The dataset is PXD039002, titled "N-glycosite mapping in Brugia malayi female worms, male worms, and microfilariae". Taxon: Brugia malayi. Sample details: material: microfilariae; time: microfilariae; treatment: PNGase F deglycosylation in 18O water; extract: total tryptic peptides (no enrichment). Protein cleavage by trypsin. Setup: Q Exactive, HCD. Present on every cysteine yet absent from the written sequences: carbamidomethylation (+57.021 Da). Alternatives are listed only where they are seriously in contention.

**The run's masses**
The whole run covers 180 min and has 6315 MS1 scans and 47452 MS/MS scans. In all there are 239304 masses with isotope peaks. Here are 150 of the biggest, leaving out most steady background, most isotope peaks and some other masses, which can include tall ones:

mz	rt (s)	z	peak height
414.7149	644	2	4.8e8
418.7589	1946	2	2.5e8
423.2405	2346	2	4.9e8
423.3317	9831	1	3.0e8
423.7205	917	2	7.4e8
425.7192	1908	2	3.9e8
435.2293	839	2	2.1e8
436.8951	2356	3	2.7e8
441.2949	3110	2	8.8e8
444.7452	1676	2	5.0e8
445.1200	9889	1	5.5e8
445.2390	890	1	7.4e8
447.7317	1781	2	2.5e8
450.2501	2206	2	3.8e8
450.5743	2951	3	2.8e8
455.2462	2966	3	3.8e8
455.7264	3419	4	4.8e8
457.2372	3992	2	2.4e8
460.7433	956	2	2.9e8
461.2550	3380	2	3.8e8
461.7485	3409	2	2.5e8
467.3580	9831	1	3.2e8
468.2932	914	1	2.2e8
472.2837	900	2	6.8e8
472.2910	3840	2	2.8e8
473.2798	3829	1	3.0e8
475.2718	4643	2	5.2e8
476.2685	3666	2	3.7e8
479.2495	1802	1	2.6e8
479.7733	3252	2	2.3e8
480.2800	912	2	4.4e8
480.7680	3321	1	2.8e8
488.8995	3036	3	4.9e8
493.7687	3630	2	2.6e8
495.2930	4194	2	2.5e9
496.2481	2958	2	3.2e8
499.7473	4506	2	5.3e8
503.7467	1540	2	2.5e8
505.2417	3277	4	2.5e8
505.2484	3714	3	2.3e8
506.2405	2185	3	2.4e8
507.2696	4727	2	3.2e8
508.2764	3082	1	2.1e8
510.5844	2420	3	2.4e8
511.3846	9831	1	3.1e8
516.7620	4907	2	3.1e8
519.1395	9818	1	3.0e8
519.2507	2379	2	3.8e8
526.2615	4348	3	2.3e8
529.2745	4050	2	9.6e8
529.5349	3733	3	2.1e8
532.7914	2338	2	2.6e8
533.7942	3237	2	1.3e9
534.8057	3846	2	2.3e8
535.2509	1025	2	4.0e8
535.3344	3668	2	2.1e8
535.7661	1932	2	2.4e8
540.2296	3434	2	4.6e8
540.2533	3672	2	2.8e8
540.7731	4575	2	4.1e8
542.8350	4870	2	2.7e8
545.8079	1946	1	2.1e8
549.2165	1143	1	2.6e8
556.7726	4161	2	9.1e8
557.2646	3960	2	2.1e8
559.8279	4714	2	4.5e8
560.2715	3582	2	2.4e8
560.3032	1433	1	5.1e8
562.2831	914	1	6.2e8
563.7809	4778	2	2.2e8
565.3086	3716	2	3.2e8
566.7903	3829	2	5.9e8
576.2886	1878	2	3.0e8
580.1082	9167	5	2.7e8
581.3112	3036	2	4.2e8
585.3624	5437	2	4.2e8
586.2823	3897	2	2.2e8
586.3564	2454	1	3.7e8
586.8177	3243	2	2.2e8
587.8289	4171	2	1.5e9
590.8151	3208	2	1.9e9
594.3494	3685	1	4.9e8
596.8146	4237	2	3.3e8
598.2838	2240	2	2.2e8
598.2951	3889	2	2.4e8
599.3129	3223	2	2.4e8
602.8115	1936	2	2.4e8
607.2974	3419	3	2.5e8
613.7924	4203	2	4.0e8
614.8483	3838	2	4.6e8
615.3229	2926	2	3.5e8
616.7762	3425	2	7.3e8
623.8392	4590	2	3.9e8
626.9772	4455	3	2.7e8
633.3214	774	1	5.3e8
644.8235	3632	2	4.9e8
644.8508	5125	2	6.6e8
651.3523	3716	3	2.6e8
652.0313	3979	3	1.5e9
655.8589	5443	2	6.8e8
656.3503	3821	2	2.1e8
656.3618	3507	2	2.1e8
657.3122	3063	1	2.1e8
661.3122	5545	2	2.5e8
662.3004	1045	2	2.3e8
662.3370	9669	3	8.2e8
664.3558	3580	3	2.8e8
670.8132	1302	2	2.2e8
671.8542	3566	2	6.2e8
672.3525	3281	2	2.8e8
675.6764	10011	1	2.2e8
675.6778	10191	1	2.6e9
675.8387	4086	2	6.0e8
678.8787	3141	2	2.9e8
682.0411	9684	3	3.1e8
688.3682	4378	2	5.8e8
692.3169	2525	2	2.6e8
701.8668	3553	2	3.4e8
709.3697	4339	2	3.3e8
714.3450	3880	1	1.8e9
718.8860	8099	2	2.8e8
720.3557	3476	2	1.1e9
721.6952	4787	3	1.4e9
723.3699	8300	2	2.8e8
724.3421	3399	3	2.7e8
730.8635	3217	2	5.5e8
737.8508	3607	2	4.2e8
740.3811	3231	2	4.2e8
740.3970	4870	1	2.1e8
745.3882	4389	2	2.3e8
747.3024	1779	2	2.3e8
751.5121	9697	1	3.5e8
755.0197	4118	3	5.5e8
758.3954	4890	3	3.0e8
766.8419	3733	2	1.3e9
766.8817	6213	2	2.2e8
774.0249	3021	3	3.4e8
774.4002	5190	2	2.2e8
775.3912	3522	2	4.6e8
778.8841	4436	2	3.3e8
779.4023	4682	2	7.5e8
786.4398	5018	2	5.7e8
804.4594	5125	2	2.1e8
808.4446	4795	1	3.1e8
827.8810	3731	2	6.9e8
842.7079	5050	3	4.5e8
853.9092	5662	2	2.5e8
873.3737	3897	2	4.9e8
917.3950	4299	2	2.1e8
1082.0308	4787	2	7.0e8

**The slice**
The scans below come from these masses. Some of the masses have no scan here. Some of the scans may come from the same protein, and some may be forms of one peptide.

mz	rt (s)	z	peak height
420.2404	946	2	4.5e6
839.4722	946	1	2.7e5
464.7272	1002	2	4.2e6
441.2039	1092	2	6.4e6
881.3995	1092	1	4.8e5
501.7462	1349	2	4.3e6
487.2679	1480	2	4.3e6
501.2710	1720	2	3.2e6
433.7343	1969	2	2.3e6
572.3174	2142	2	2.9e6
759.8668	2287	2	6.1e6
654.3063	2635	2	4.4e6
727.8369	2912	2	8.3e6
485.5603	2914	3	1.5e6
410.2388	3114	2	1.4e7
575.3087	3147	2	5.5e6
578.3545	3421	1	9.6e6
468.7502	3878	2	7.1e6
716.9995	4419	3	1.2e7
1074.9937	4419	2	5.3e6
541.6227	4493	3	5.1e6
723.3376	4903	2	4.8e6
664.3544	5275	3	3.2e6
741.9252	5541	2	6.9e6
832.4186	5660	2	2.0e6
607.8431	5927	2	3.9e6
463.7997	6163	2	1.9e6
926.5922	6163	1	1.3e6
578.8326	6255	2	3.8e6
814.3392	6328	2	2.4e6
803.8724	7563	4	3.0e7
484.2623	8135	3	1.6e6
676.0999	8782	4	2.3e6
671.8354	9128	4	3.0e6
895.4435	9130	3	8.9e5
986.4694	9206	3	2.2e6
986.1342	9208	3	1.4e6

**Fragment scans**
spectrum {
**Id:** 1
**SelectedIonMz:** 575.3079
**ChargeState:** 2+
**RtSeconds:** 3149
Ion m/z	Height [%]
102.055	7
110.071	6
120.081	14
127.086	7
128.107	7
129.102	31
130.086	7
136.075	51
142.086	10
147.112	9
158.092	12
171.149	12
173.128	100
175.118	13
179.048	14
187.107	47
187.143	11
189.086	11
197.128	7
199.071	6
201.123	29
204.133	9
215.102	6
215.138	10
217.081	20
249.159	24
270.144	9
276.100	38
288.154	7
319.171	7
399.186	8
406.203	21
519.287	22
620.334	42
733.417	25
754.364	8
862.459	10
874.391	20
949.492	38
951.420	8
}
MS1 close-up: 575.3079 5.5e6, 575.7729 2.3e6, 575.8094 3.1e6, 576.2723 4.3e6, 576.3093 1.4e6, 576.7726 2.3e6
Top candidate: SLSELTLSSGR
Match probability: 99%
Protein: BMA-HSR-9, isoform c (Bma-hsr-9, A0A1P6C612)
Explained peaks:
102.055: Imm-E
158.092: y1-NH3
173.128: a2
175.118: y1
187.143: int. LT-CO
189.086: int. SE-CO
197.128: int. LT-H2O
199.071: int. SE-H2O
201.123: b2
215.138: int. LT
217.081: int. SE
270.144: b3-H2O
288.154: b3
319.171: y3
399.186: b4-H2O
406.203: y4
519.287: y5
620.334: y6
733.417: y7
862.459: y8
949.492: y9

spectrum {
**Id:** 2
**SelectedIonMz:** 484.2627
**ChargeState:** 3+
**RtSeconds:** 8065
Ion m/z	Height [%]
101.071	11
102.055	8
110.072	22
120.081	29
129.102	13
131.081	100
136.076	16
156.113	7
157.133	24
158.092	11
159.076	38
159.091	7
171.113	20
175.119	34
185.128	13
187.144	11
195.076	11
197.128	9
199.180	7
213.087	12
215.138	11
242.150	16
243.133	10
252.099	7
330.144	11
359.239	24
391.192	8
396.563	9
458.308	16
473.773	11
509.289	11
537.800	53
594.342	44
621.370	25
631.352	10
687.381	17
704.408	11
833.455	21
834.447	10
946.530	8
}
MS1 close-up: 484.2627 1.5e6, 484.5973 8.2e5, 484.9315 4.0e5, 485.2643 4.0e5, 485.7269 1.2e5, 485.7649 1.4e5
Top candidate: unidentified

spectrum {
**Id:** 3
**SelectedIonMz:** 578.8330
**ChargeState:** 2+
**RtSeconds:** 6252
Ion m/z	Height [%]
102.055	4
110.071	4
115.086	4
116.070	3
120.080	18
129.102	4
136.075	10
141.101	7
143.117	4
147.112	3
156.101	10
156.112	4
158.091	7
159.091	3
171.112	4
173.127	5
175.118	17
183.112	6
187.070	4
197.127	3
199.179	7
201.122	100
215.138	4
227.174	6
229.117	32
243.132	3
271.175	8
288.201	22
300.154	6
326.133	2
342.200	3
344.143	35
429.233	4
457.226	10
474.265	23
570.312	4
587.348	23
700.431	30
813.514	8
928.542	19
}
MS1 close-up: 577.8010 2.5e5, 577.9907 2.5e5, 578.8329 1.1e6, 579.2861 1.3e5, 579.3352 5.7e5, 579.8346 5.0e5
Top candidate: DIDIILGELR
Match probability: 99%
Protein: Bm6484 (Bm6484, A0A0I9N5J6)
Explained peaks:
102.055: Imm-E
143.117: int. LG-CO
158.091: y1-NH3
171.112: int. LG
175.118: y1
187.070: int. GE
199.179: int. II-CO
201.122: a2
215.138: int. EL-CO
227.174: int. II
229.117: b2
243.132: int. EL
271.175: y2-NH3
288.201: y2
300.154: int. LGE
326.133: b3-H2O
342.200: int. IDI
344.143: b3
429.233: a4
457.226: b4
474.265: y4
570.312: b5
587.348: y5
700.431: y6
813.514: y7
928.542: y8

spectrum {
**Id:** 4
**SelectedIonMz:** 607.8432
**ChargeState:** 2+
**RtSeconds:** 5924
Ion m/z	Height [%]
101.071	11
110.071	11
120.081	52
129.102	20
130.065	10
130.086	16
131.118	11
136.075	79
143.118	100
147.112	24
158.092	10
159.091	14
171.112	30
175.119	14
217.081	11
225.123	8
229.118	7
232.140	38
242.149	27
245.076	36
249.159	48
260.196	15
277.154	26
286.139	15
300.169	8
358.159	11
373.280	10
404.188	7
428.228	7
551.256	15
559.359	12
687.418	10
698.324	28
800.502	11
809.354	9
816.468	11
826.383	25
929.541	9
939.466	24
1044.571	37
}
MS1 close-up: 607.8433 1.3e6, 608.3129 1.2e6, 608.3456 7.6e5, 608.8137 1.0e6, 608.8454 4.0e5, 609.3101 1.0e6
Top candidate: no reliable match
Part of the spectrum fits: LYIQFFGDGR (2+), giving y1 175.119, y2 232.140, b2 277.154, y4 404.188, y5 551.256, y6 698.324, y7 826.383, y8 939.466

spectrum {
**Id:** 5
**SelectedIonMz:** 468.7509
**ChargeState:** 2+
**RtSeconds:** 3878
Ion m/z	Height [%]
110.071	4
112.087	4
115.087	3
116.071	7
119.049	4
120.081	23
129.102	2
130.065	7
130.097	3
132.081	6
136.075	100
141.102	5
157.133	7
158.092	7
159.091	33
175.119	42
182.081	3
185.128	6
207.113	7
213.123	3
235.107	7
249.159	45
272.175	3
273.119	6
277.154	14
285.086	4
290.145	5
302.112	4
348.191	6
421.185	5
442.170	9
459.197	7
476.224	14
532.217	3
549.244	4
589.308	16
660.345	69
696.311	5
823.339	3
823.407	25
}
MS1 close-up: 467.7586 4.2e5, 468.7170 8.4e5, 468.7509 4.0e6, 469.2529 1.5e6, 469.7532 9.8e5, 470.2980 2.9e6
Top candidate: IYALWDR
Match probability: 99%
Protein: BMA-HSR-9, isoform c (Bma-hsr-9, A0A1P6C612)
Explained peaks:
112.087: Imm-R-NH3
136.075: Imm-Y
157.133: int. AL-CO
158.092: y1-NH3
159.091: Imm-W
175.119: y1
185.128: int. AL
207.113: int. YA-CO
235.107: int. YA
249.159: a2
273.119: y2-NH3
277.154: b2
290.145: y2
302.112: int. WD
348.191: b3
459.197: y3-NH3
476.224: y3
589.308: y4
660.345: y5
823.407: y6

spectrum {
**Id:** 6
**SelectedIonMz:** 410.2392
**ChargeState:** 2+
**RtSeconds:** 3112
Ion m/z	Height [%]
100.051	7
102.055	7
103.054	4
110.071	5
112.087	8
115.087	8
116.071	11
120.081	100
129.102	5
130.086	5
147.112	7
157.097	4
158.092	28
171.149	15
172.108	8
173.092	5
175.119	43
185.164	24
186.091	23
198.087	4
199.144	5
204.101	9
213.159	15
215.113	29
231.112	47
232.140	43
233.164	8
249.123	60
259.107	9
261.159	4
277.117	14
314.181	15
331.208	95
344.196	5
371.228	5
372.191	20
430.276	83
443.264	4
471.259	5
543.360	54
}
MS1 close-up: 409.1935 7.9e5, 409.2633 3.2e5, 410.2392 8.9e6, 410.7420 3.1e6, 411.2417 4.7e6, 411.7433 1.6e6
Top candidate: EFLVVGR
Match probability: 99%
Protein: 60S ribosomal protein L18a (bma-rpl-20, A0A0H5SC59)
Explained peaks:
102.055: a1
112.087: Imm-R-NH3
120.081: Imm-F
129.102: int. VG-CO
157.097: int. VG
158.092: y1-NH3
171.149: int. VV-CO
175.119: y1
185.164: int. LV-CO
199.144: int. VV
213.159: int. LV
215.113: y2-NH3
232.140: y2
233.164: int. FL-CO
249.123: a2
259.107: b2-H2O
261.159: int. FL
277.117: b2
314.181: y3-NH3
331.208: y3
372.191: b3-H2O
430.276: y4
471.259: b4-H2O
543.360: y5

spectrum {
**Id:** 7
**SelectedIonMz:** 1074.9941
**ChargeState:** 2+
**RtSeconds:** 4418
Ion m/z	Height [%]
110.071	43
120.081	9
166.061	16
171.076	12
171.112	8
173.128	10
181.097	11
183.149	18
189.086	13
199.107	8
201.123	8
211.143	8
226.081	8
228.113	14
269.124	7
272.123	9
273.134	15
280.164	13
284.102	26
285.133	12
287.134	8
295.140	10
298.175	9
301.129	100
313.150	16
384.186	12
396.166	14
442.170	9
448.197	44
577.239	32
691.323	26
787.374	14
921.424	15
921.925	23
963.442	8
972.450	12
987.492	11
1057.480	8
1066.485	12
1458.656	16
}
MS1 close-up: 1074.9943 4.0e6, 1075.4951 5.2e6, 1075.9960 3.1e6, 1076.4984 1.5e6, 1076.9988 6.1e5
Top candidate: YHFEPISIENNNPTNATST
Match probability: 90%
Protein: Uncharacterized protein (Bm17392, A8Q8F3)
Explained peaks:
110.071: Imm-H
120.081: Imm-F
171.112: int. PT-CO
173.128: int. IS-CO
181.097: int. PT-H2O
183.149: int. PI-CO
189.086: y2-H2O
199.107: int. PT
201.123: int. IS
211.143: int. PI
269.124: int. TNA-H2O
273.134: a2
280.164: int. PIS-H2O
285.133: int. HF
287.134: int. TNA
295.140: int. NPT-H2O
298.175: int. PIS
301.129: b2
313.150: int. NPT
384.186: int. PTNA
448.197: b3
577.239: b4
691.323: y7
787.374: b6
921.424: b16++
921.925: b16++ M+1
963.442: b17-NH3++
987.492: b8
1066.485: parent-NH3++
1458.656: b12

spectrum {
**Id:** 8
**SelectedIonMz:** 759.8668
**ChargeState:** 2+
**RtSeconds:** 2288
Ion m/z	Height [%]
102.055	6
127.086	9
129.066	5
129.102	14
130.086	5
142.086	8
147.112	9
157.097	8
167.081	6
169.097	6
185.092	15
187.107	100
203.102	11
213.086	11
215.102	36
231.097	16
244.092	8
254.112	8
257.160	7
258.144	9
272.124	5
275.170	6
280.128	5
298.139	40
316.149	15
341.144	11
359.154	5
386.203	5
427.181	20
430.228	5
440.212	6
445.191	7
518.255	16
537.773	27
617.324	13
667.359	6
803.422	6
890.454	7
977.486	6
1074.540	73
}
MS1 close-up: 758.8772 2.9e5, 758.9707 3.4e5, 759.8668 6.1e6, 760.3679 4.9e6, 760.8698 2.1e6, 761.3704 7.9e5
Top candidate: DVTEPSSSVVNEQK
Match probability: 99%
Protein: BMA-HSR-9, isoform c (Bma-hsr-9, A0A1P6C612)
Explained peaks:
102.055: Imm-E
129.102: y1-H2O
130.086: y1-NH3
147.112: y1
157.097: int. PS-CO
167.081: int. PS-H2O
185.092: int. PS
187.107: a2
203.102: int. TE-CO
213.086: int. TE-H2O
215.102: b2
231.097: int. TE
244.092: int. NE
254.112: int. PSS-H2O
257.160: y2-H2O
258.144: y2-NH3
272.124: int. PSS
275.170: y2
298.139: b3-H2O
316.149: b3
359.154: int. PSSS
386.203: y3-H2O
427.181: b4-H2O
445.191: b4
518.255: y4
537.773: y10++
617.324: y5
803.422: y7
890.454: y8
977.486: y9
1074.540: y10

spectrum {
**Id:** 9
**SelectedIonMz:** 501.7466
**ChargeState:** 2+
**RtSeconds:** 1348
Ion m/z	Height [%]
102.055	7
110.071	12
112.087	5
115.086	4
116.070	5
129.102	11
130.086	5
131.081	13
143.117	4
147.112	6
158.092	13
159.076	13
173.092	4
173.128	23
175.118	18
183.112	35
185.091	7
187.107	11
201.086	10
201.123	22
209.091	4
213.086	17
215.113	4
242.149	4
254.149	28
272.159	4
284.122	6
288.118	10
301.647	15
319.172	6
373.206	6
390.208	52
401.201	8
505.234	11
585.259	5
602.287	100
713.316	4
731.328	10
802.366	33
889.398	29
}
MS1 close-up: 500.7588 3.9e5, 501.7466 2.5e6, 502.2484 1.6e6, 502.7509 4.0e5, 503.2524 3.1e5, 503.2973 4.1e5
Top candidate: ISAEPDASGR
Match probability: 99%
Protein: BMA-HSR-9, isoform c (Bma-hsr-9, A0A1P6C612)
Explained peaks:
102.055: Imm-E
112.087: Imm-R-NH3
131.081: int. SA-CO
158.092: y1-NH3
159.076: int. SA
173.092: int. AE-CO
173.128: a2
175.118: y1
183.112: b2-H2O
185.091: int. PD-CO
201.086: int. AE
201.123: b2
213.086: int. PD
215.113: y2-NH3
254.149: b3-H2O
272.159: b3
284.122: int. PDA
288.118: int. SAE
301.647: y6++
319.172: y3
373.206: a4
390.208: y4
401.201: b4
505.234: y5
585.259: y6-NH3
602.287: y6
713.316: y7-H2O
731.328: y7
802.366: y8
889.398: y9

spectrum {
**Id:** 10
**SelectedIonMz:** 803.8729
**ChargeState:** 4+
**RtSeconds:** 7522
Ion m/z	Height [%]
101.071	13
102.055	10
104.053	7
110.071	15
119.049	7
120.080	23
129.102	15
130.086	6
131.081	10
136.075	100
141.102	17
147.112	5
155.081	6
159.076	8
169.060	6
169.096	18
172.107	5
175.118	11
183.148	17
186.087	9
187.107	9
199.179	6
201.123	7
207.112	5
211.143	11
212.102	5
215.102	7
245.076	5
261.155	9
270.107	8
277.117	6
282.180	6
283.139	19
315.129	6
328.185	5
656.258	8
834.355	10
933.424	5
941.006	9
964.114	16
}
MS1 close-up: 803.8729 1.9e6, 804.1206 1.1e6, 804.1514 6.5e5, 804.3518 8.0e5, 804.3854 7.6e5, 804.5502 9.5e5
Top candidate: not identified

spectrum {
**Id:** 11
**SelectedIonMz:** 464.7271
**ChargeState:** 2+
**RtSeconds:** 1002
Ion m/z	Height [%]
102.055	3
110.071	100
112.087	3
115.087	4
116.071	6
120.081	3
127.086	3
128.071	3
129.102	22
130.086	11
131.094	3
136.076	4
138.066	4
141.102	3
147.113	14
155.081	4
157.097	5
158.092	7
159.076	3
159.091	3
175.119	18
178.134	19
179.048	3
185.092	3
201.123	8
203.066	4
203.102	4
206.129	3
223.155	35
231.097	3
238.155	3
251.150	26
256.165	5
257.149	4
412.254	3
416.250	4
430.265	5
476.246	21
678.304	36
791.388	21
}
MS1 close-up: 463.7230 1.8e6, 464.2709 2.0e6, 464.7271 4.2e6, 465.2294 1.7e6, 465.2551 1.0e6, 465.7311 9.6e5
Top candidate: HLSDATER
Match probability: 98%
Protein: BMA-HSR-9, isoform c (Bma-hsr-9, A0A1P6C612)
Explained peaks:
102.055: Imm-E
110.071: Imm-H
112.087: Imm-R-NH3
158.092: y1-NH3
175.119: y1
201.123: int. LS
203.066: int. SD
203.102: int. TE-CO
223.155: a2
231.097: int. TE
251.150: b2
476.246: y4
678.304: y6
791.388: y7

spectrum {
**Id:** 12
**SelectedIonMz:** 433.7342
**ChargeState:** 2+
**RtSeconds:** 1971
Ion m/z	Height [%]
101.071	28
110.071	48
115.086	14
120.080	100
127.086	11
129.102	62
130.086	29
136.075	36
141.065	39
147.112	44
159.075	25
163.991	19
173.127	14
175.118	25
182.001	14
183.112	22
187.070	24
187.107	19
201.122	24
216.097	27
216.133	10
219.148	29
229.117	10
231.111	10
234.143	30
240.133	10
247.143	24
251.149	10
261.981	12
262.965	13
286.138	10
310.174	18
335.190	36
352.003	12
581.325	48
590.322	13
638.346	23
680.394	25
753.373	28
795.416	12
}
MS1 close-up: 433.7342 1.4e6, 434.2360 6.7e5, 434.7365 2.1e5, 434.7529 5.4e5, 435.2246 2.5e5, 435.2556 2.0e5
Top candidate: ADVFVTSK
Match probability: 95%
Protein: Bm6484 (Bm6484, A0A0I9N5J6)
Explained peaks:
120.080: Imm-F
129.102: y1-H2O
130.086: y1-NH3
147.112: y1
159.075: a2
187.070: b2
216.133: y2-H2O
234.143: y2
286.138: b3
335.190: y3
581.325: y5
680.394: y6
795.416: y7

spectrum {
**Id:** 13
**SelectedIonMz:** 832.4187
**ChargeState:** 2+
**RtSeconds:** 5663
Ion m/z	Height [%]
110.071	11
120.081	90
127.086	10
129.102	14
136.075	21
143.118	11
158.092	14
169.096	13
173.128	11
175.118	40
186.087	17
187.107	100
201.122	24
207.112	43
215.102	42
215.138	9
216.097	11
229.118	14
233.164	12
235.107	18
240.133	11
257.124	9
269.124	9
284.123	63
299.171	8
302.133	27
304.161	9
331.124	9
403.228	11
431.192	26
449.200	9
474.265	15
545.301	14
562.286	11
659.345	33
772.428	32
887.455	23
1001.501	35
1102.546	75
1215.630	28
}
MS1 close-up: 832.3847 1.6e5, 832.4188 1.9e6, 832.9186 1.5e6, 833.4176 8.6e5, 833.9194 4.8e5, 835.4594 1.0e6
Top candidate: DVSFLTNDINAAVER
Match probability: 99%
Protein: 4-hydroxyphenylpyruvate dioxygenase (Bm2502, A0A1I9GEI8)
Explained peaks:
120.081: Imm-F
158.092: y1-NH3
175.118: y1
186.087: int. NA
187.107: a2
201.122: int. DI-CO
207.112: int. SF-CO
215.102: b2
215.138: int. LT
216.097: int. TN
229.118: int. DI
235.107: int. SF
257.124: int. NAA
284.123: b3-H2O
299.171: int. INA
302.133: b3
304.161: y2
331.124: int. TND
403.228: y3
431.192: b4-H2O
449.200: b4
474.265: y4
545.301: y5
562.286: b5
659.345: y6
772.428: y7
887.455: y8
1001.501: y9
1102.546: y10
1215.630: y11

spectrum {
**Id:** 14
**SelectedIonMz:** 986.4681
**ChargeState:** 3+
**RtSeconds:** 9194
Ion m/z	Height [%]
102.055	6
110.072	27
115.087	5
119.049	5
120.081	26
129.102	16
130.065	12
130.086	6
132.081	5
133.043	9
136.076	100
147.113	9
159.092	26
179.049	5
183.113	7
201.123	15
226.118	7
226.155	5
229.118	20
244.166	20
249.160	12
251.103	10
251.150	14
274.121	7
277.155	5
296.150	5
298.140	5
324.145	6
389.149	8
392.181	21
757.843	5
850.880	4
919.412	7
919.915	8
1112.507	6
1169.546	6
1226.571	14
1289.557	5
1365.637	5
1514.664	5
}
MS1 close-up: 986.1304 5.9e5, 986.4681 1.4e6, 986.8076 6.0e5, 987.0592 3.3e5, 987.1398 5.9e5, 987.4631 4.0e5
Top candidate: LDYLDLCLIHWPQGYEESGEFFPK as its M+1 isotope
Match probability: 90%
Protein: Bm6484 (Bm6484, A0A0I9N5J6)
Explained peaks:
102.055: Imm-E
110.072: Imm-H
120.081: Imm-F
129.102: y1-H2O
130.086: y1-NH3
133.043: Imm-C(cam)
136.076: Imm-Y
147.113: y1
159.092: Imm-W
201.123: a2
226.118: int. PQ
226.155: y2-H2O
229.118: b2
244.166: y2
249.160: int. YL-CO
251.150: int. IH
274.121: int. LC
277.155: int. YL
296.150: int. HW-CO
324.145: int. HW
389.149: int. DLC
392.181: b3
757.843: y13++
850.880: y14++
919.412: y15++
919.915: y15++ M+1
1112.507: y18++
1226.571: y20++
1289.557: y11
1514.664: y13

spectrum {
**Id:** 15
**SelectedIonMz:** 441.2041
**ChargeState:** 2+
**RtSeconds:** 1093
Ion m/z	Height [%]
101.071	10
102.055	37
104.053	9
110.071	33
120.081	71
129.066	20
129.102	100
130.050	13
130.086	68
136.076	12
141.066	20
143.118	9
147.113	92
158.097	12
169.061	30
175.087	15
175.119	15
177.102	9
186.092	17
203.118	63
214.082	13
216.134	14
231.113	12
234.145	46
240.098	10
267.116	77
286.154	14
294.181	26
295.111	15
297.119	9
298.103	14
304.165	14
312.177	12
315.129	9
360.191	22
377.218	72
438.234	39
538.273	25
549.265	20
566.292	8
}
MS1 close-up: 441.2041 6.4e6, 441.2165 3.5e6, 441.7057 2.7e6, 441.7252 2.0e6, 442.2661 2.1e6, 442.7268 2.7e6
Top candidate: EGEQGFSK
Match probability: 99%
Protein: BMA-HSR-9, isoform c (Bma-hsr-9, A0A1P6C612)
Explained peaks:
101.071: Imm-Q
102.055: a1
120.081: Imm-F
129.102: y1-H2O
130.086: y1-NH3
147.113: y1
169.061: b2-H2O
216.134: y2-H2O
234.145: y2
297.119: int. GEQ-H2O
298.103: b3-H2O
315.129: int. GEQ
438.234: y4
549.265: y5-NH3
566.292: y5

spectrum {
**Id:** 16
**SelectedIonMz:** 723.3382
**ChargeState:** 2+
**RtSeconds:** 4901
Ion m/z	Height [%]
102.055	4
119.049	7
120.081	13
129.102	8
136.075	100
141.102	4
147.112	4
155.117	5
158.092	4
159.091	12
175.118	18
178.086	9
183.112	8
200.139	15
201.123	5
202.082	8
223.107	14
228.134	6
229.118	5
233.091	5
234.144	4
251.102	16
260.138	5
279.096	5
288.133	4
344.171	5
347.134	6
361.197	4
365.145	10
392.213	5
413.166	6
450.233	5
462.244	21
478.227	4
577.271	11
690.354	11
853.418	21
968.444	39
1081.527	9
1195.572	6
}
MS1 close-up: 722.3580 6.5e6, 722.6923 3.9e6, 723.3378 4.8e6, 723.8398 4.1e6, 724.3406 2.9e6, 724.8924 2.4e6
Top candidate: YSNIDYLDTWR
Match probability: 99%
Protein: Bm6484 (Bm6484, A0A0I9N5J6)
Explained peaks:
136.075: Imm-Y
158.092: y1-NH3
159.091: Imm-W
175.118: y1
200.139: int. NI-CO
201.123: int. ID-CO
202.082: int. SN
223.107: a2
228.134: int. NI
229.118: int. ID
233.091: b2-H2O
251.102: b2
260.138: int. TW-CO
279.096: int. DY
288.133: int. TW
344.171: y2-NH3
347.134: b3-H2O
361.197: y2
365.145: b3
450.233: a4
462.244: y3
478.227: b4
577.271: y4
690.354: y5
853.418: y6
968.444: y7
1081.527: y8
1195.572: y9

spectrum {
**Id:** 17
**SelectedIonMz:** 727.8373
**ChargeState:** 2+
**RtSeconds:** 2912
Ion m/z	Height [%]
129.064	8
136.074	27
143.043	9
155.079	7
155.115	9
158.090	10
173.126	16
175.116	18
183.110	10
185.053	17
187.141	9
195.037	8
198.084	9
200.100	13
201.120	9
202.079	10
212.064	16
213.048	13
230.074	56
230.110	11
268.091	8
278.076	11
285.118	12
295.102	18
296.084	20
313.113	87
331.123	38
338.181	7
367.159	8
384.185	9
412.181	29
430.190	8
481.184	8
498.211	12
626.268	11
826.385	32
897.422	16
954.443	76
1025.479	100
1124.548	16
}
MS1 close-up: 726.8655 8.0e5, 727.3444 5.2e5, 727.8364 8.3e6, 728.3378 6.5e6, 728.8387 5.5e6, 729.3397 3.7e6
Top candidate: DNTVAGAVTQCYR
Match probability: 99%
Protein: 60S ribosomal protein L18a (bma-rpl-20, A0A0H5SC59)
Explained peaks:
129.064: int. AG
136.074: Imm-Y
158.090: y1-NH3
173.126: int. TV-CO
175.116: y1
183.110: int. TV-H2O
200.100: int. AGA
201.120: int. TV
202.079: a2
212.064: b2-H2O
213.048: b2-NH3
230.074: b2
230.110: int. TQ
313.113: b3-H2O
331.123: b3
338.181: y2
412.181: b4-H2O
430.190: b4
481.184: y3-NH3
498.211: y3
626.268: y4
826.385: y6
897.422: y7
954.443: y8
1025.479: y9
1124.548: y10

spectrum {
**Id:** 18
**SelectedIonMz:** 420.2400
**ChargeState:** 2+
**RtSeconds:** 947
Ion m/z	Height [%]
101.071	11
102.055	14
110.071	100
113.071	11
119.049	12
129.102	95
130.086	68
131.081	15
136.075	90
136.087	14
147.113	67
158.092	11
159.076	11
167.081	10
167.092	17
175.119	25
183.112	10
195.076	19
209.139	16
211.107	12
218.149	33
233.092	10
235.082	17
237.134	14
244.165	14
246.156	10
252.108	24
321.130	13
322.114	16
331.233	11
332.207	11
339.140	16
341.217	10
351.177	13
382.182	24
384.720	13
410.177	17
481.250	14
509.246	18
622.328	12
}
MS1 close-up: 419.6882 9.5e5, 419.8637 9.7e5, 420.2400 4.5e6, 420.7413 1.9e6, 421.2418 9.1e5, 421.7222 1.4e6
Top candidate: ASNHVIAK
Match probability: 99%
Protein: 60S ribosomal protein L18a (bma-rpl-20, A0A0H5SC59)
Explained peaks:
110.071: Imm-H
129.102: y1-H2O
130.086: y1-NH3
131.081: a2
147.113: y1
159.076: b2
218.149: y2
321.130: int. SNH-H2O
331.233: y3
339.140: int. SNH
351.177: int. NHV
382.182: a4
384.720: y7++
410.177: b4
481.250: a5
509.246: b5
622.328: b6

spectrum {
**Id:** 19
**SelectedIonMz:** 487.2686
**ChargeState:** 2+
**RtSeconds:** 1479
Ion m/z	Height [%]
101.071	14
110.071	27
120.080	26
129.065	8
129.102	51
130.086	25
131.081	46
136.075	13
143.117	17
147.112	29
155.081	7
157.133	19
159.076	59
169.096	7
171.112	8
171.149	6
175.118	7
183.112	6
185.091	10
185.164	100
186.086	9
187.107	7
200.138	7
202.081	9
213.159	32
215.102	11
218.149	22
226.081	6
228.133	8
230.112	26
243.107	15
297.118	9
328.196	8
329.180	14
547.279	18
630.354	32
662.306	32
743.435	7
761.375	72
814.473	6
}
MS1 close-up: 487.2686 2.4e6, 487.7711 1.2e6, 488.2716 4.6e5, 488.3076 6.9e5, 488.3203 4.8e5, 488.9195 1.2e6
Top candidate: LVVDSNQAK
Match probability: 99%
Protein: BMA-HSR-9, isoform c (Bma-hsr-9, A0A1P6C612)
Explained peaks:
101.071: Imm-Q
129.102: y1-H2O
130.086: y1-NH3
147.112: y1
185.164: a2
187.107: int. VD-CO
200.138: y2-H2O
202.081: int. SN
213.159: b2
215.102: int. VD
218.149: y2
243.107: int. NQ
328.196: y3-H2O
329.180: y3-NH3
547.279: y5
662.306: y6
761.375: y7

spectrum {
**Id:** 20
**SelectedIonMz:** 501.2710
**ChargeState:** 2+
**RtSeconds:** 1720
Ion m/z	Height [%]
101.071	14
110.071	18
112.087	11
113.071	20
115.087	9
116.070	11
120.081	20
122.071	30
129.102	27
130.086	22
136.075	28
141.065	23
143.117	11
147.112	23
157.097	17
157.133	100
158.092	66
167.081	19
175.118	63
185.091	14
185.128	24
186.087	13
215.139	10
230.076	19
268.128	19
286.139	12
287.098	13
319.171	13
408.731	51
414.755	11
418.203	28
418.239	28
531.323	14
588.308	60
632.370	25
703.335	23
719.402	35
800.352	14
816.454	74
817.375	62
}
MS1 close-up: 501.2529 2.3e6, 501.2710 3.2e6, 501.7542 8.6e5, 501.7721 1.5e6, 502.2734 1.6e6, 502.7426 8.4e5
Top candidate: NAPSTIVGSR
Match probability: 99%
Protein: BMA-HSR-9, isoform c (Bma-hsr-9, A0A1P6C612)
Explained peaks:
112.087: Imm-R-NH3
158.092: a2
175.118: y1
186.087: b2
268.128: int. PST-H2O
286.139: int. PST
319.171: y3
408.731: y8++
418.239: y4
531.323: y5
632.370: y6
719.402: y7
816.454: y8

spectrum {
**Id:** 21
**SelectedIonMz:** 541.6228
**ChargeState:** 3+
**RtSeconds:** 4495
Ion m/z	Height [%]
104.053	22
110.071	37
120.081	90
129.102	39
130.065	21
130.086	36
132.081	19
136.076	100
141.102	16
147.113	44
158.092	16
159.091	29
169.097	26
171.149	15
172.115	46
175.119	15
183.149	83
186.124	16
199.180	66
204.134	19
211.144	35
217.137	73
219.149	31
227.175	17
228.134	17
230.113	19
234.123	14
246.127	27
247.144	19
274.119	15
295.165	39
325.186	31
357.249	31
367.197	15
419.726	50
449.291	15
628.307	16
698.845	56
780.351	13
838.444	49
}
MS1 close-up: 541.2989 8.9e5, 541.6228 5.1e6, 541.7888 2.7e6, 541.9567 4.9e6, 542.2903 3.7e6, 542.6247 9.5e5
Top candidate: LLGWGEDHSTGIPIK
Match probability: 60%
Protein: Papain family cysteine protease containing protein (A0A8L7T363), if the peptide is right
Explained peaks:
110.071: Imm-H
129.102: y1-H2O
130.086: y1-NH3
147.113: y1
159.091: Imm-W
199.180: a2
227.175: b2
357.249: y3
698.845: y13++

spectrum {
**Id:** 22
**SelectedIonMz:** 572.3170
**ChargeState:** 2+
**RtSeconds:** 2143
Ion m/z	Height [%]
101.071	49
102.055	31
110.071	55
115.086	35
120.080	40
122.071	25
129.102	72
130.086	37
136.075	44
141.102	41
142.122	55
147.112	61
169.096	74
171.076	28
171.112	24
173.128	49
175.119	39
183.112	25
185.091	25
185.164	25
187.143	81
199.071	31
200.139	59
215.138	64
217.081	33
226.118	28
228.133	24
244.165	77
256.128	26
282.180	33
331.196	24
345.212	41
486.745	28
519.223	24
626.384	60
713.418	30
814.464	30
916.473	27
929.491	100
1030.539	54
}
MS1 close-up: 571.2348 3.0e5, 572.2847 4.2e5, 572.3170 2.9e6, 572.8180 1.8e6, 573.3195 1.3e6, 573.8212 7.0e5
Top candidate: ITDTSPAITPK
Match probability: 99%
Protein: BMA-HSR-9, isoform c (Bma-hsr-9, A0A1P6C612)
Explained peaks:
129.102: y1-H2O
130.086: y1-NH3
147.112: y1
187.143: a2
215.138: b2
244.165: y2
256.128: int. SPA
282.180: int. PAI
345.212: y3
626.384: y6
713.418: y7
814.464: y8
929.491: y9
1030.539: y10

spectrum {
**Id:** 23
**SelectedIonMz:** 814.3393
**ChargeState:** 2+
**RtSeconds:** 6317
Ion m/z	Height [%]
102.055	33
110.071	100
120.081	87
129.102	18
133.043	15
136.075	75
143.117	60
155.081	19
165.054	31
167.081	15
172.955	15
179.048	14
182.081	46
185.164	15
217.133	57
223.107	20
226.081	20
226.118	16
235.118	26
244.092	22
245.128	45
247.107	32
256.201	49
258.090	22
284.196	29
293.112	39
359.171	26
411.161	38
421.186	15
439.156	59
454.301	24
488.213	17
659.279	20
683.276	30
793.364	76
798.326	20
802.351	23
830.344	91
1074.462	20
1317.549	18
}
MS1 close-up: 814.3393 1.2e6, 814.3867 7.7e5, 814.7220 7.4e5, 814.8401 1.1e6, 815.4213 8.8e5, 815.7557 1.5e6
Top candidate: DADHPFFPFNEEY
Match probability: 99%
Protein: Bm6484 (Bm6484, A0A0I9N5J6)
Explained peaks:
102.055: Imm-E
110.071: Imm-H
120.081: Imm-F
136.075: Imm-Y
182.081: y1
217.133: int. PF-CO
226.081: int. NE-H2O
235.118: int. HP
244.092: int. NE
245.128: int. PF
293.112: y2-H2O
359.171: int. PFN
411.161: a4
439.156: b4
488.213: int. PFNE
659.279: b11++
683.276: b6
798.326: y6
802.351: a7
830.344: b7
1074.462: b9
1317.549: b11

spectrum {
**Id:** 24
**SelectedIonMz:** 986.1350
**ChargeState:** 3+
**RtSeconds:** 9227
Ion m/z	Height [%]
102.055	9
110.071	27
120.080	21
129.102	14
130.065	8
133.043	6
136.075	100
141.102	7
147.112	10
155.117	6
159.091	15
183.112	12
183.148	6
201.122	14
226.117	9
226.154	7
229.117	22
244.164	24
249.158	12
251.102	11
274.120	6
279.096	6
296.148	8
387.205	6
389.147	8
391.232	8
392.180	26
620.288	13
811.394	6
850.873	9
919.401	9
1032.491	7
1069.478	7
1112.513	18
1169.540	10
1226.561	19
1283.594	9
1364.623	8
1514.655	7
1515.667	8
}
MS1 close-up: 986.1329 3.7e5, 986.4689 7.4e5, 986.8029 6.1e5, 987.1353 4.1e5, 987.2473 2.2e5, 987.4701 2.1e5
Top candidate: LDYLDLCLIHWPQGYEESGEFFPK
Match probability: 99%
Protein: Bm6484 (Bm6484, A0A0I9N5J6)
Explained peaks:
102.055: Imm-E
110.071: Imm-H
120.080: Imm-F
129.102: y1-H2O
133.043: Imm-C(cam)
136.075: Imm-Y
147.112: y1
159.091: Imm-W
201.122: a2
226.117: int. PQ
226.154: y2-H2O
229.117: b2
244.164: y2
251.102: int. DY-CO
274.120: int. LC
279.096: int. DY
387.205: int. LCL
389.147: int. DLC
391.232: y3
392.180: b3
620.288: b5
811.394: y7
850.873: y14++
919.401: y15++
1032.491: y17++
1069.478: y9
1112.513: y18++
1226.561: y20++
1364.623: y22++

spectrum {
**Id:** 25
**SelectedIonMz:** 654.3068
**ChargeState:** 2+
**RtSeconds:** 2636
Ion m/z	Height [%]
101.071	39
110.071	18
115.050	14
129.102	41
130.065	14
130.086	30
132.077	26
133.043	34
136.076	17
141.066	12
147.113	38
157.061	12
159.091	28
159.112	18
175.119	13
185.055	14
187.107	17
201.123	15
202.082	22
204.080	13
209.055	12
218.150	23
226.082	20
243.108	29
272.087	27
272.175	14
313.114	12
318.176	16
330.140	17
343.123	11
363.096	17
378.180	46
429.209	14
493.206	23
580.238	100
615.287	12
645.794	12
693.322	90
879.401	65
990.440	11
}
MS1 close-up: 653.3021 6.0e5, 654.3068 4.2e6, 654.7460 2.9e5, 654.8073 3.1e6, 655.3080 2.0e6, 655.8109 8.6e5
Top candidate: VSNQWISDCAK
Match probability: 99%
Protein: BMA-HSR-9, isoform c (Bma-hsr-9, A0A1P6C612)
Explained peaks:
101.071: Imm-Q
129.102: y1-H2O
130.086: y1-NH3
133.043: Imm-C(cam)
147.113: y1
159.091: Imm-W
159.112: a2
187.107: b2
201.123: y2-NH3
202.082: int. SN
218.150: y2
243.108: int. NQ
330.140: int. SNQ
363.096: int. SDC
378.180: y3
429.209: b4
493.206: y4
580.238: y5
615.287: b5
645.794: parent-NH3++
693.322: y6
879.401: y7
990.440: y8-NH3

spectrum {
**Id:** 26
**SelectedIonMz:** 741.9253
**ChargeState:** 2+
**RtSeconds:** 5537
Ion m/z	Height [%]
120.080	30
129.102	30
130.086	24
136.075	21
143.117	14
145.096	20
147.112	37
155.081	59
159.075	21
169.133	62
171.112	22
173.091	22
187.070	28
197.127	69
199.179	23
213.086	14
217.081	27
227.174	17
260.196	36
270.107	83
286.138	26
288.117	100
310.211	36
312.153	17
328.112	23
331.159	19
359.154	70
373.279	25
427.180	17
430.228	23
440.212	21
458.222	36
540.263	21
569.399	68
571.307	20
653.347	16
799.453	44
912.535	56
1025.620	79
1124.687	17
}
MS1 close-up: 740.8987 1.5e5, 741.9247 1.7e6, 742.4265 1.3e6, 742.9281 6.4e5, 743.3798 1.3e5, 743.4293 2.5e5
Top candidate: ATDAVLLDDPVILK
Match probability: 99%
Protein: Bm6484 (Bm6484, A0A0I9N5J6)
Explained peaks:
129.102: y1-H2O
130.086: y1-NH3
143.117: int. AV-CO
145.096: a2
147.112: y1
155.081: b2-H2O
159.075: int. DA-CO
169.133: int. PV-CO
171.112: int. AV
173.091: b2
187.070: int. DA
197.127: int. PV
199.179: int. LL-CO
213.086: int. DP
217.081: int. TD
227.174: int. LL
260.196: y2
270.107: b3-H2O
286.138: int. DAV
288.117: b3
310.211: int. PVI
312.153: int. DPV
328.112: int. DDP
331.159: a4
359.154: b4
373.279: y3
427.180: int. DDPV
430.228: a5
440.212: b5-H2O
458.222: b5
569.399: y5
571.307: b6
799.453: y7
912.535: y8
1025.620: y9
1124.687: y10

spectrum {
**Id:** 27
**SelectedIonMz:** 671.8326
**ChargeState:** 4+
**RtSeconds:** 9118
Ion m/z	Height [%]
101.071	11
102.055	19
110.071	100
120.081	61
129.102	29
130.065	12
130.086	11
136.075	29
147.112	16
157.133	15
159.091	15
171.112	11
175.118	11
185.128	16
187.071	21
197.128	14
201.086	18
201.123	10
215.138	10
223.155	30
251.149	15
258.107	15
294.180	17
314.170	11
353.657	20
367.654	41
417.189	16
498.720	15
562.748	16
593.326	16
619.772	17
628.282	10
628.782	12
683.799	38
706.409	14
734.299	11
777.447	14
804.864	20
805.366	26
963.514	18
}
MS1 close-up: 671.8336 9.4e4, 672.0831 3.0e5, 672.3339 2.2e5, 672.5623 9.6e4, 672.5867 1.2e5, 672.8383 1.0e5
Top candidate: HIDCAHVYQNQIELGEALAEVFK
Match probability: 99%
Protein: Bm6484 (Bm6484, A0A0I9N5J6)
Explained peaks:
101.071: Imm-Q
102.055: Imm-E
110.071: Imm-H
120.081: Imm-F
129.102: y1-H2O
130.086: y1-NH3
136.075: Imm-Y
147.112: y1
157.133: int. AL-CO
171.112: int. LG
185.128: int. AL
187.071: int. GE
197.128: y3++
201.086: int. EA
223.155: a2
251.149: b2
258.107: int. GEA
294.180: y2
314.170: int. EAL
367.654: b6++
417.189: b7++
498.720: b8++
562.748: b9++
593.326: y5
619.772: b10++
683.799: b11++
706.409: y6
734.299: b6
777.447: y7
804.864: b13++
805.366: b13++ M+1
963.514: y9

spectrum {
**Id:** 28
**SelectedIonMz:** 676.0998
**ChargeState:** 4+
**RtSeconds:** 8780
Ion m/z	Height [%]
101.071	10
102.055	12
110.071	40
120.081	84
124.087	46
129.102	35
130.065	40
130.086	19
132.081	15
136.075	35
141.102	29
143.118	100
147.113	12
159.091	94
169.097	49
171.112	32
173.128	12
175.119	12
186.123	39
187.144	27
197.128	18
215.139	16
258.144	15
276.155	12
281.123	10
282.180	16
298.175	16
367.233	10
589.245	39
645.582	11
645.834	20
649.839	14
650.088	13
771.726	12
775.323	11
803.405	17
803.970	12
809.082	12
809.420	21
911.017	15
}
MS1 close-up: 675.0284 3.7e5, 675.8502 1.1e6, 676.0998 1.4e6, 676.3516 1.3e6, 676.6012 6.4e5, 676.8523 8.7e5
Top candidate: not identified

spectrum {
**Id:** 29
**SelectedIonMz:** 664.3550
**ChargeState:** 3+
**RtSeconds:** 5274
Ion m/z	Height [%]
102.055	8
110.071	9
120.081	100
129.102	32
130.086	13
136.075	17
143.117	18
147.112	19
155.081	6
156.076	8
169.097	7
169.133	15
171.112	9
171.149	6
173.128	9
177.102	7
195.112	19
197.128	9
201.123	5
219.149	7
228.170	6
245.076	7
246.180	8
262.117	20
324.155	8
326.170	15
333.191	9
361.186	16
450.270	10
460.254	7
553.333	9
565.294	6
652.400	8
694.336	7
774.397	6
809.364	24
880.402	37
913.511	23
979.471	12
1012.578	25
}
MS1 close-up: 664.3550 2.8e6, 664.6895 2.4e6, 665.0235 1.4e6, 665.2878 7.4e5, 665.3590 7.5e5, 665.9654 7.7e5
Top candidate: GGFVVKPVEVVADEDGFVK
Match probability: 99%
Protein: 4-hydroxyphenylpyruvate dioxygenase (Bm2502, A0A1I9GEI8)
Explained peaks:
102.055: Imm-E
120.081: Imm-F
129.102: y1-H2O
130.086: y1-NH3
143.117: int. VA-CO
147.112: y1
171.112: int. VA
197.128: y3++
228.170: y2-H2O
245.076: int. DE
246.180: y2
262.117: b3
326.170: int. PVE
333.191: a4
361.186: b4
450.270: y4
460.254: b5
565.294: y5
694.336: y6
809.364: y7
880.402: y8
913.511: b9
979.471: y9
1012.578: b10

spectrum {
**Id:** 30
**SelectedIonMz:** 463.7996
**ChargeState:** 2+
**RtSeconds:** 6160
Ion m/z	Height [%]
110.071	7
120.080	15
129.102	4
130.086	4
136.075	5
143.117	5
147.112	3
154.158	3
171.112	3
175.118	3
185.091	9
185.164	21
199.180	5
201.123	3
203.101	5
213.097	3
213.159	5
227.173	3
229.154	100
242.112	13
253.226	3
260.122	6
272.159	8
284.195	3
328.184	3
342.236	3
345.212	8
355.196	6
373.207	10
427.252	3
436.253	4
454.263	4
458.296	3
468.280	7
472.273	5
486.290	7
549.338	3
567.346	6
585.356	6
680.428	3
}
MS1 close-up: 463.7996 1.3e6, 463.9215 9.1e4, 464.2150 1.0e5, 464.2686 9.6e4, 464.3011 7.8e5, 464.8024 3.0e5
Top candidate: LVTTGIIPL
Match probability: 98%
Protein: BMA-HSR-9, isoform c (Bma-hsr-9, A0A1P6C612)
Explained peaks:
143.117: int. GI-CO
171.112: int. GI
185.091: int. TT-H2O
185.164: a2
199.180: int. II-CO
201.123: int. VT
203.101: int. TT
213.159: b2
227.173: int. II
229.154: y2
242.112: int. TTG-H2O
260.122: int. TTG
272.159: int. TGI
284.195: int. GII
342.236: y3
373.207: int. TTGI
454.263: b5-H2O
472.273: b5
567.346: b6-H2O
585.356: b6
680.428: b7-H2O

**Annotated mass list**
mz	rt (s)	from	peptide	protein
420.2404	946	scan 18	ASNHVIAK	bma-rpl-20
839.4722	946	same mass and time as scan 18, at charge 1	ASNHVIAK	bma-rpl-20
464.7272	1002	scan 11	HLSDATER	Bma-hsr-9
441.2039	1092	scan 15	EGEQGFSK	Bma-hsr-9
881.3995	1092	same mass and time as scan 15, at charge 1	EGEQGFSK	Bma-hsr-9
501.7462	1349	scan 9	ISAEPDASGR	Bma-hsr-9
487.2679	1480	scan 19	LVVDSNQAK	Bma-hsr-9
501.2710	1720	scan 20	NAPSTIVGSR	Bma-hsr-9
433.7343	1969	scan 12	ADVFVTSK	Bm6484 (A0A0I9N5J6)
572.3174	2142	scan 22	ITDTSPAITPK	Bma-hsr-9
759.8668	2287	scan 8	DVTEPSSSVVNEQK	Bma-hsr-9
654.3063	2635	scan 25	VSNQWISDCAK	Bma-hsr-9
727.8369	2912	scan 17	DNTVAGAVTQCYR	bma-rpl-20
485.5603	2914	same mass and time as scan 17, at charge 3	DNTVAGAVTQCYR	bma-rpl-20
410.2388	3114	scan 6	EFLVVGR	bma-rpl-20
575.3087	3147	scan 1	SLSELTLSSGR	Bma-hsr-9
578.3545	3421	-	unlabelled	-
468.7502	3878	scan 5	IYALWDR	Bma-hsr-9
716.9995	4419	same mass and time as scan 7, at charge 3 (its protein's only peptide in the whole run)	YHFEPISIENNNPTNATST	Uncharacterized protein (A8Q8F3) (rests on one peptide)
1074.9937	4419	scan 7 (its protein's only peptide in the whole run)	YHFEPISIENNNPTNATST	Uncharacterized protein (A8Q8F3) (rests on one peptide)
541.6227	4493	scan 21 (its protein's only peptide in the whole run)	LLGWGEDHSTGIPIK (uncertain)	Papain family cysteine protease containing protein (A0A8L7T363), if the peptide is right (rests on one peptide)
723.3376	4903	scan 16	YSNIDYLDTWR	Bm6484 (A0A0I9N5J6)
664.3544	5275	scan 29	GGFVVKPVEVVADEDGFVK	4-hydroxyphenylpyruvate dioxygenase (A0A1I9GEI8)
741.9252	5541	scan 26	ATDAVLLDDPVILK	Bm6484 (A0A0I9N5J6)
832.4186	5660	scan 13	DVSFLTNDINAAVER	4-hydroxyphenylpyruvate dioxygenase (A0A1I9GEI8)
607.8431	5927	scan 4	unlabelled	-
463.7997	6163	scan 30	LVTTGIIPL	Bma-hsr-9
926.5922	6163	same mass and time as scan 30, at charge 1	LVTTGIIPL	Bma-hsr-9
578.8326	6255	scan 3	DIDIILGELR	Bm6484 (A0A0I9N5J6)
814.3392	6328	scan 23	DADHPFFPFNEEY	Bm6484 (A0A0I9N5J6)
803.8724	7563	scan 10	unlabelled	-
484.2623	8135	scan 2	unlabelled	-
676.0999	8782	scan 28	unlabelled	-
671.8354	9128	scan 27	HIDCAHVYQNQIELGEALAEVFK	Bm6484 (A0A0I9N5J6)
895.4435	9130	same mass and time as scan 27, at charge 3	HIDCAHVYQNQIELGEALAEVFK	Bm6484 (A0A0I9N5J6)
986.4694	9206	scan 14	LDYLDLCLIHWPQGYEESGEFFPK as its M+1 isotope	Bm6484 (A0A0I9N5J6)
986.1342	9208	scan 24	LDYLDLCLIHWPQGYEESGEFFPK	Bm6484 (A0A0I9N5J6)

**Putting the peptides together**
- Scans 1, 5, 8, 9, 11, 15, 19, 20, 22, 25 and 30: 11 peptides of BMA-HSR-9, isoform c (Bma-hsr-9, A0A1P6C612). These scans cover residues 104-117, 129-136, 391-400, 493-503, 571-581, 615-621, 628-637, 651-659, 720-728, 850-857 and 908-918 of its 1052 residues.
- Scans 3, 12, 14, 16, 23, 24, 26 and 27: 7 peptides of Bm6484 (Bm6484, A0A0I9N5J6). These scans cover residues 42-64, 71-78, 92-125, 134-144, 222-235 and 303-315 of its 315 residues.
- Scans 6, 17 and 18: 3 peptides of 60S ribosomal protein L18a (bma-rpl-20, A0A0H5SC59). These scans cover residues 12-18, 37-44 and 102-114 of its 180 residues.
- Scans 13 and 29: 2 peptides of 4-hydroxyphenylpyruvate dioxygenase (Bm2502, A0A1I9GEI8). These scans cover residues 110-124 and 129-147 of its 403 residues.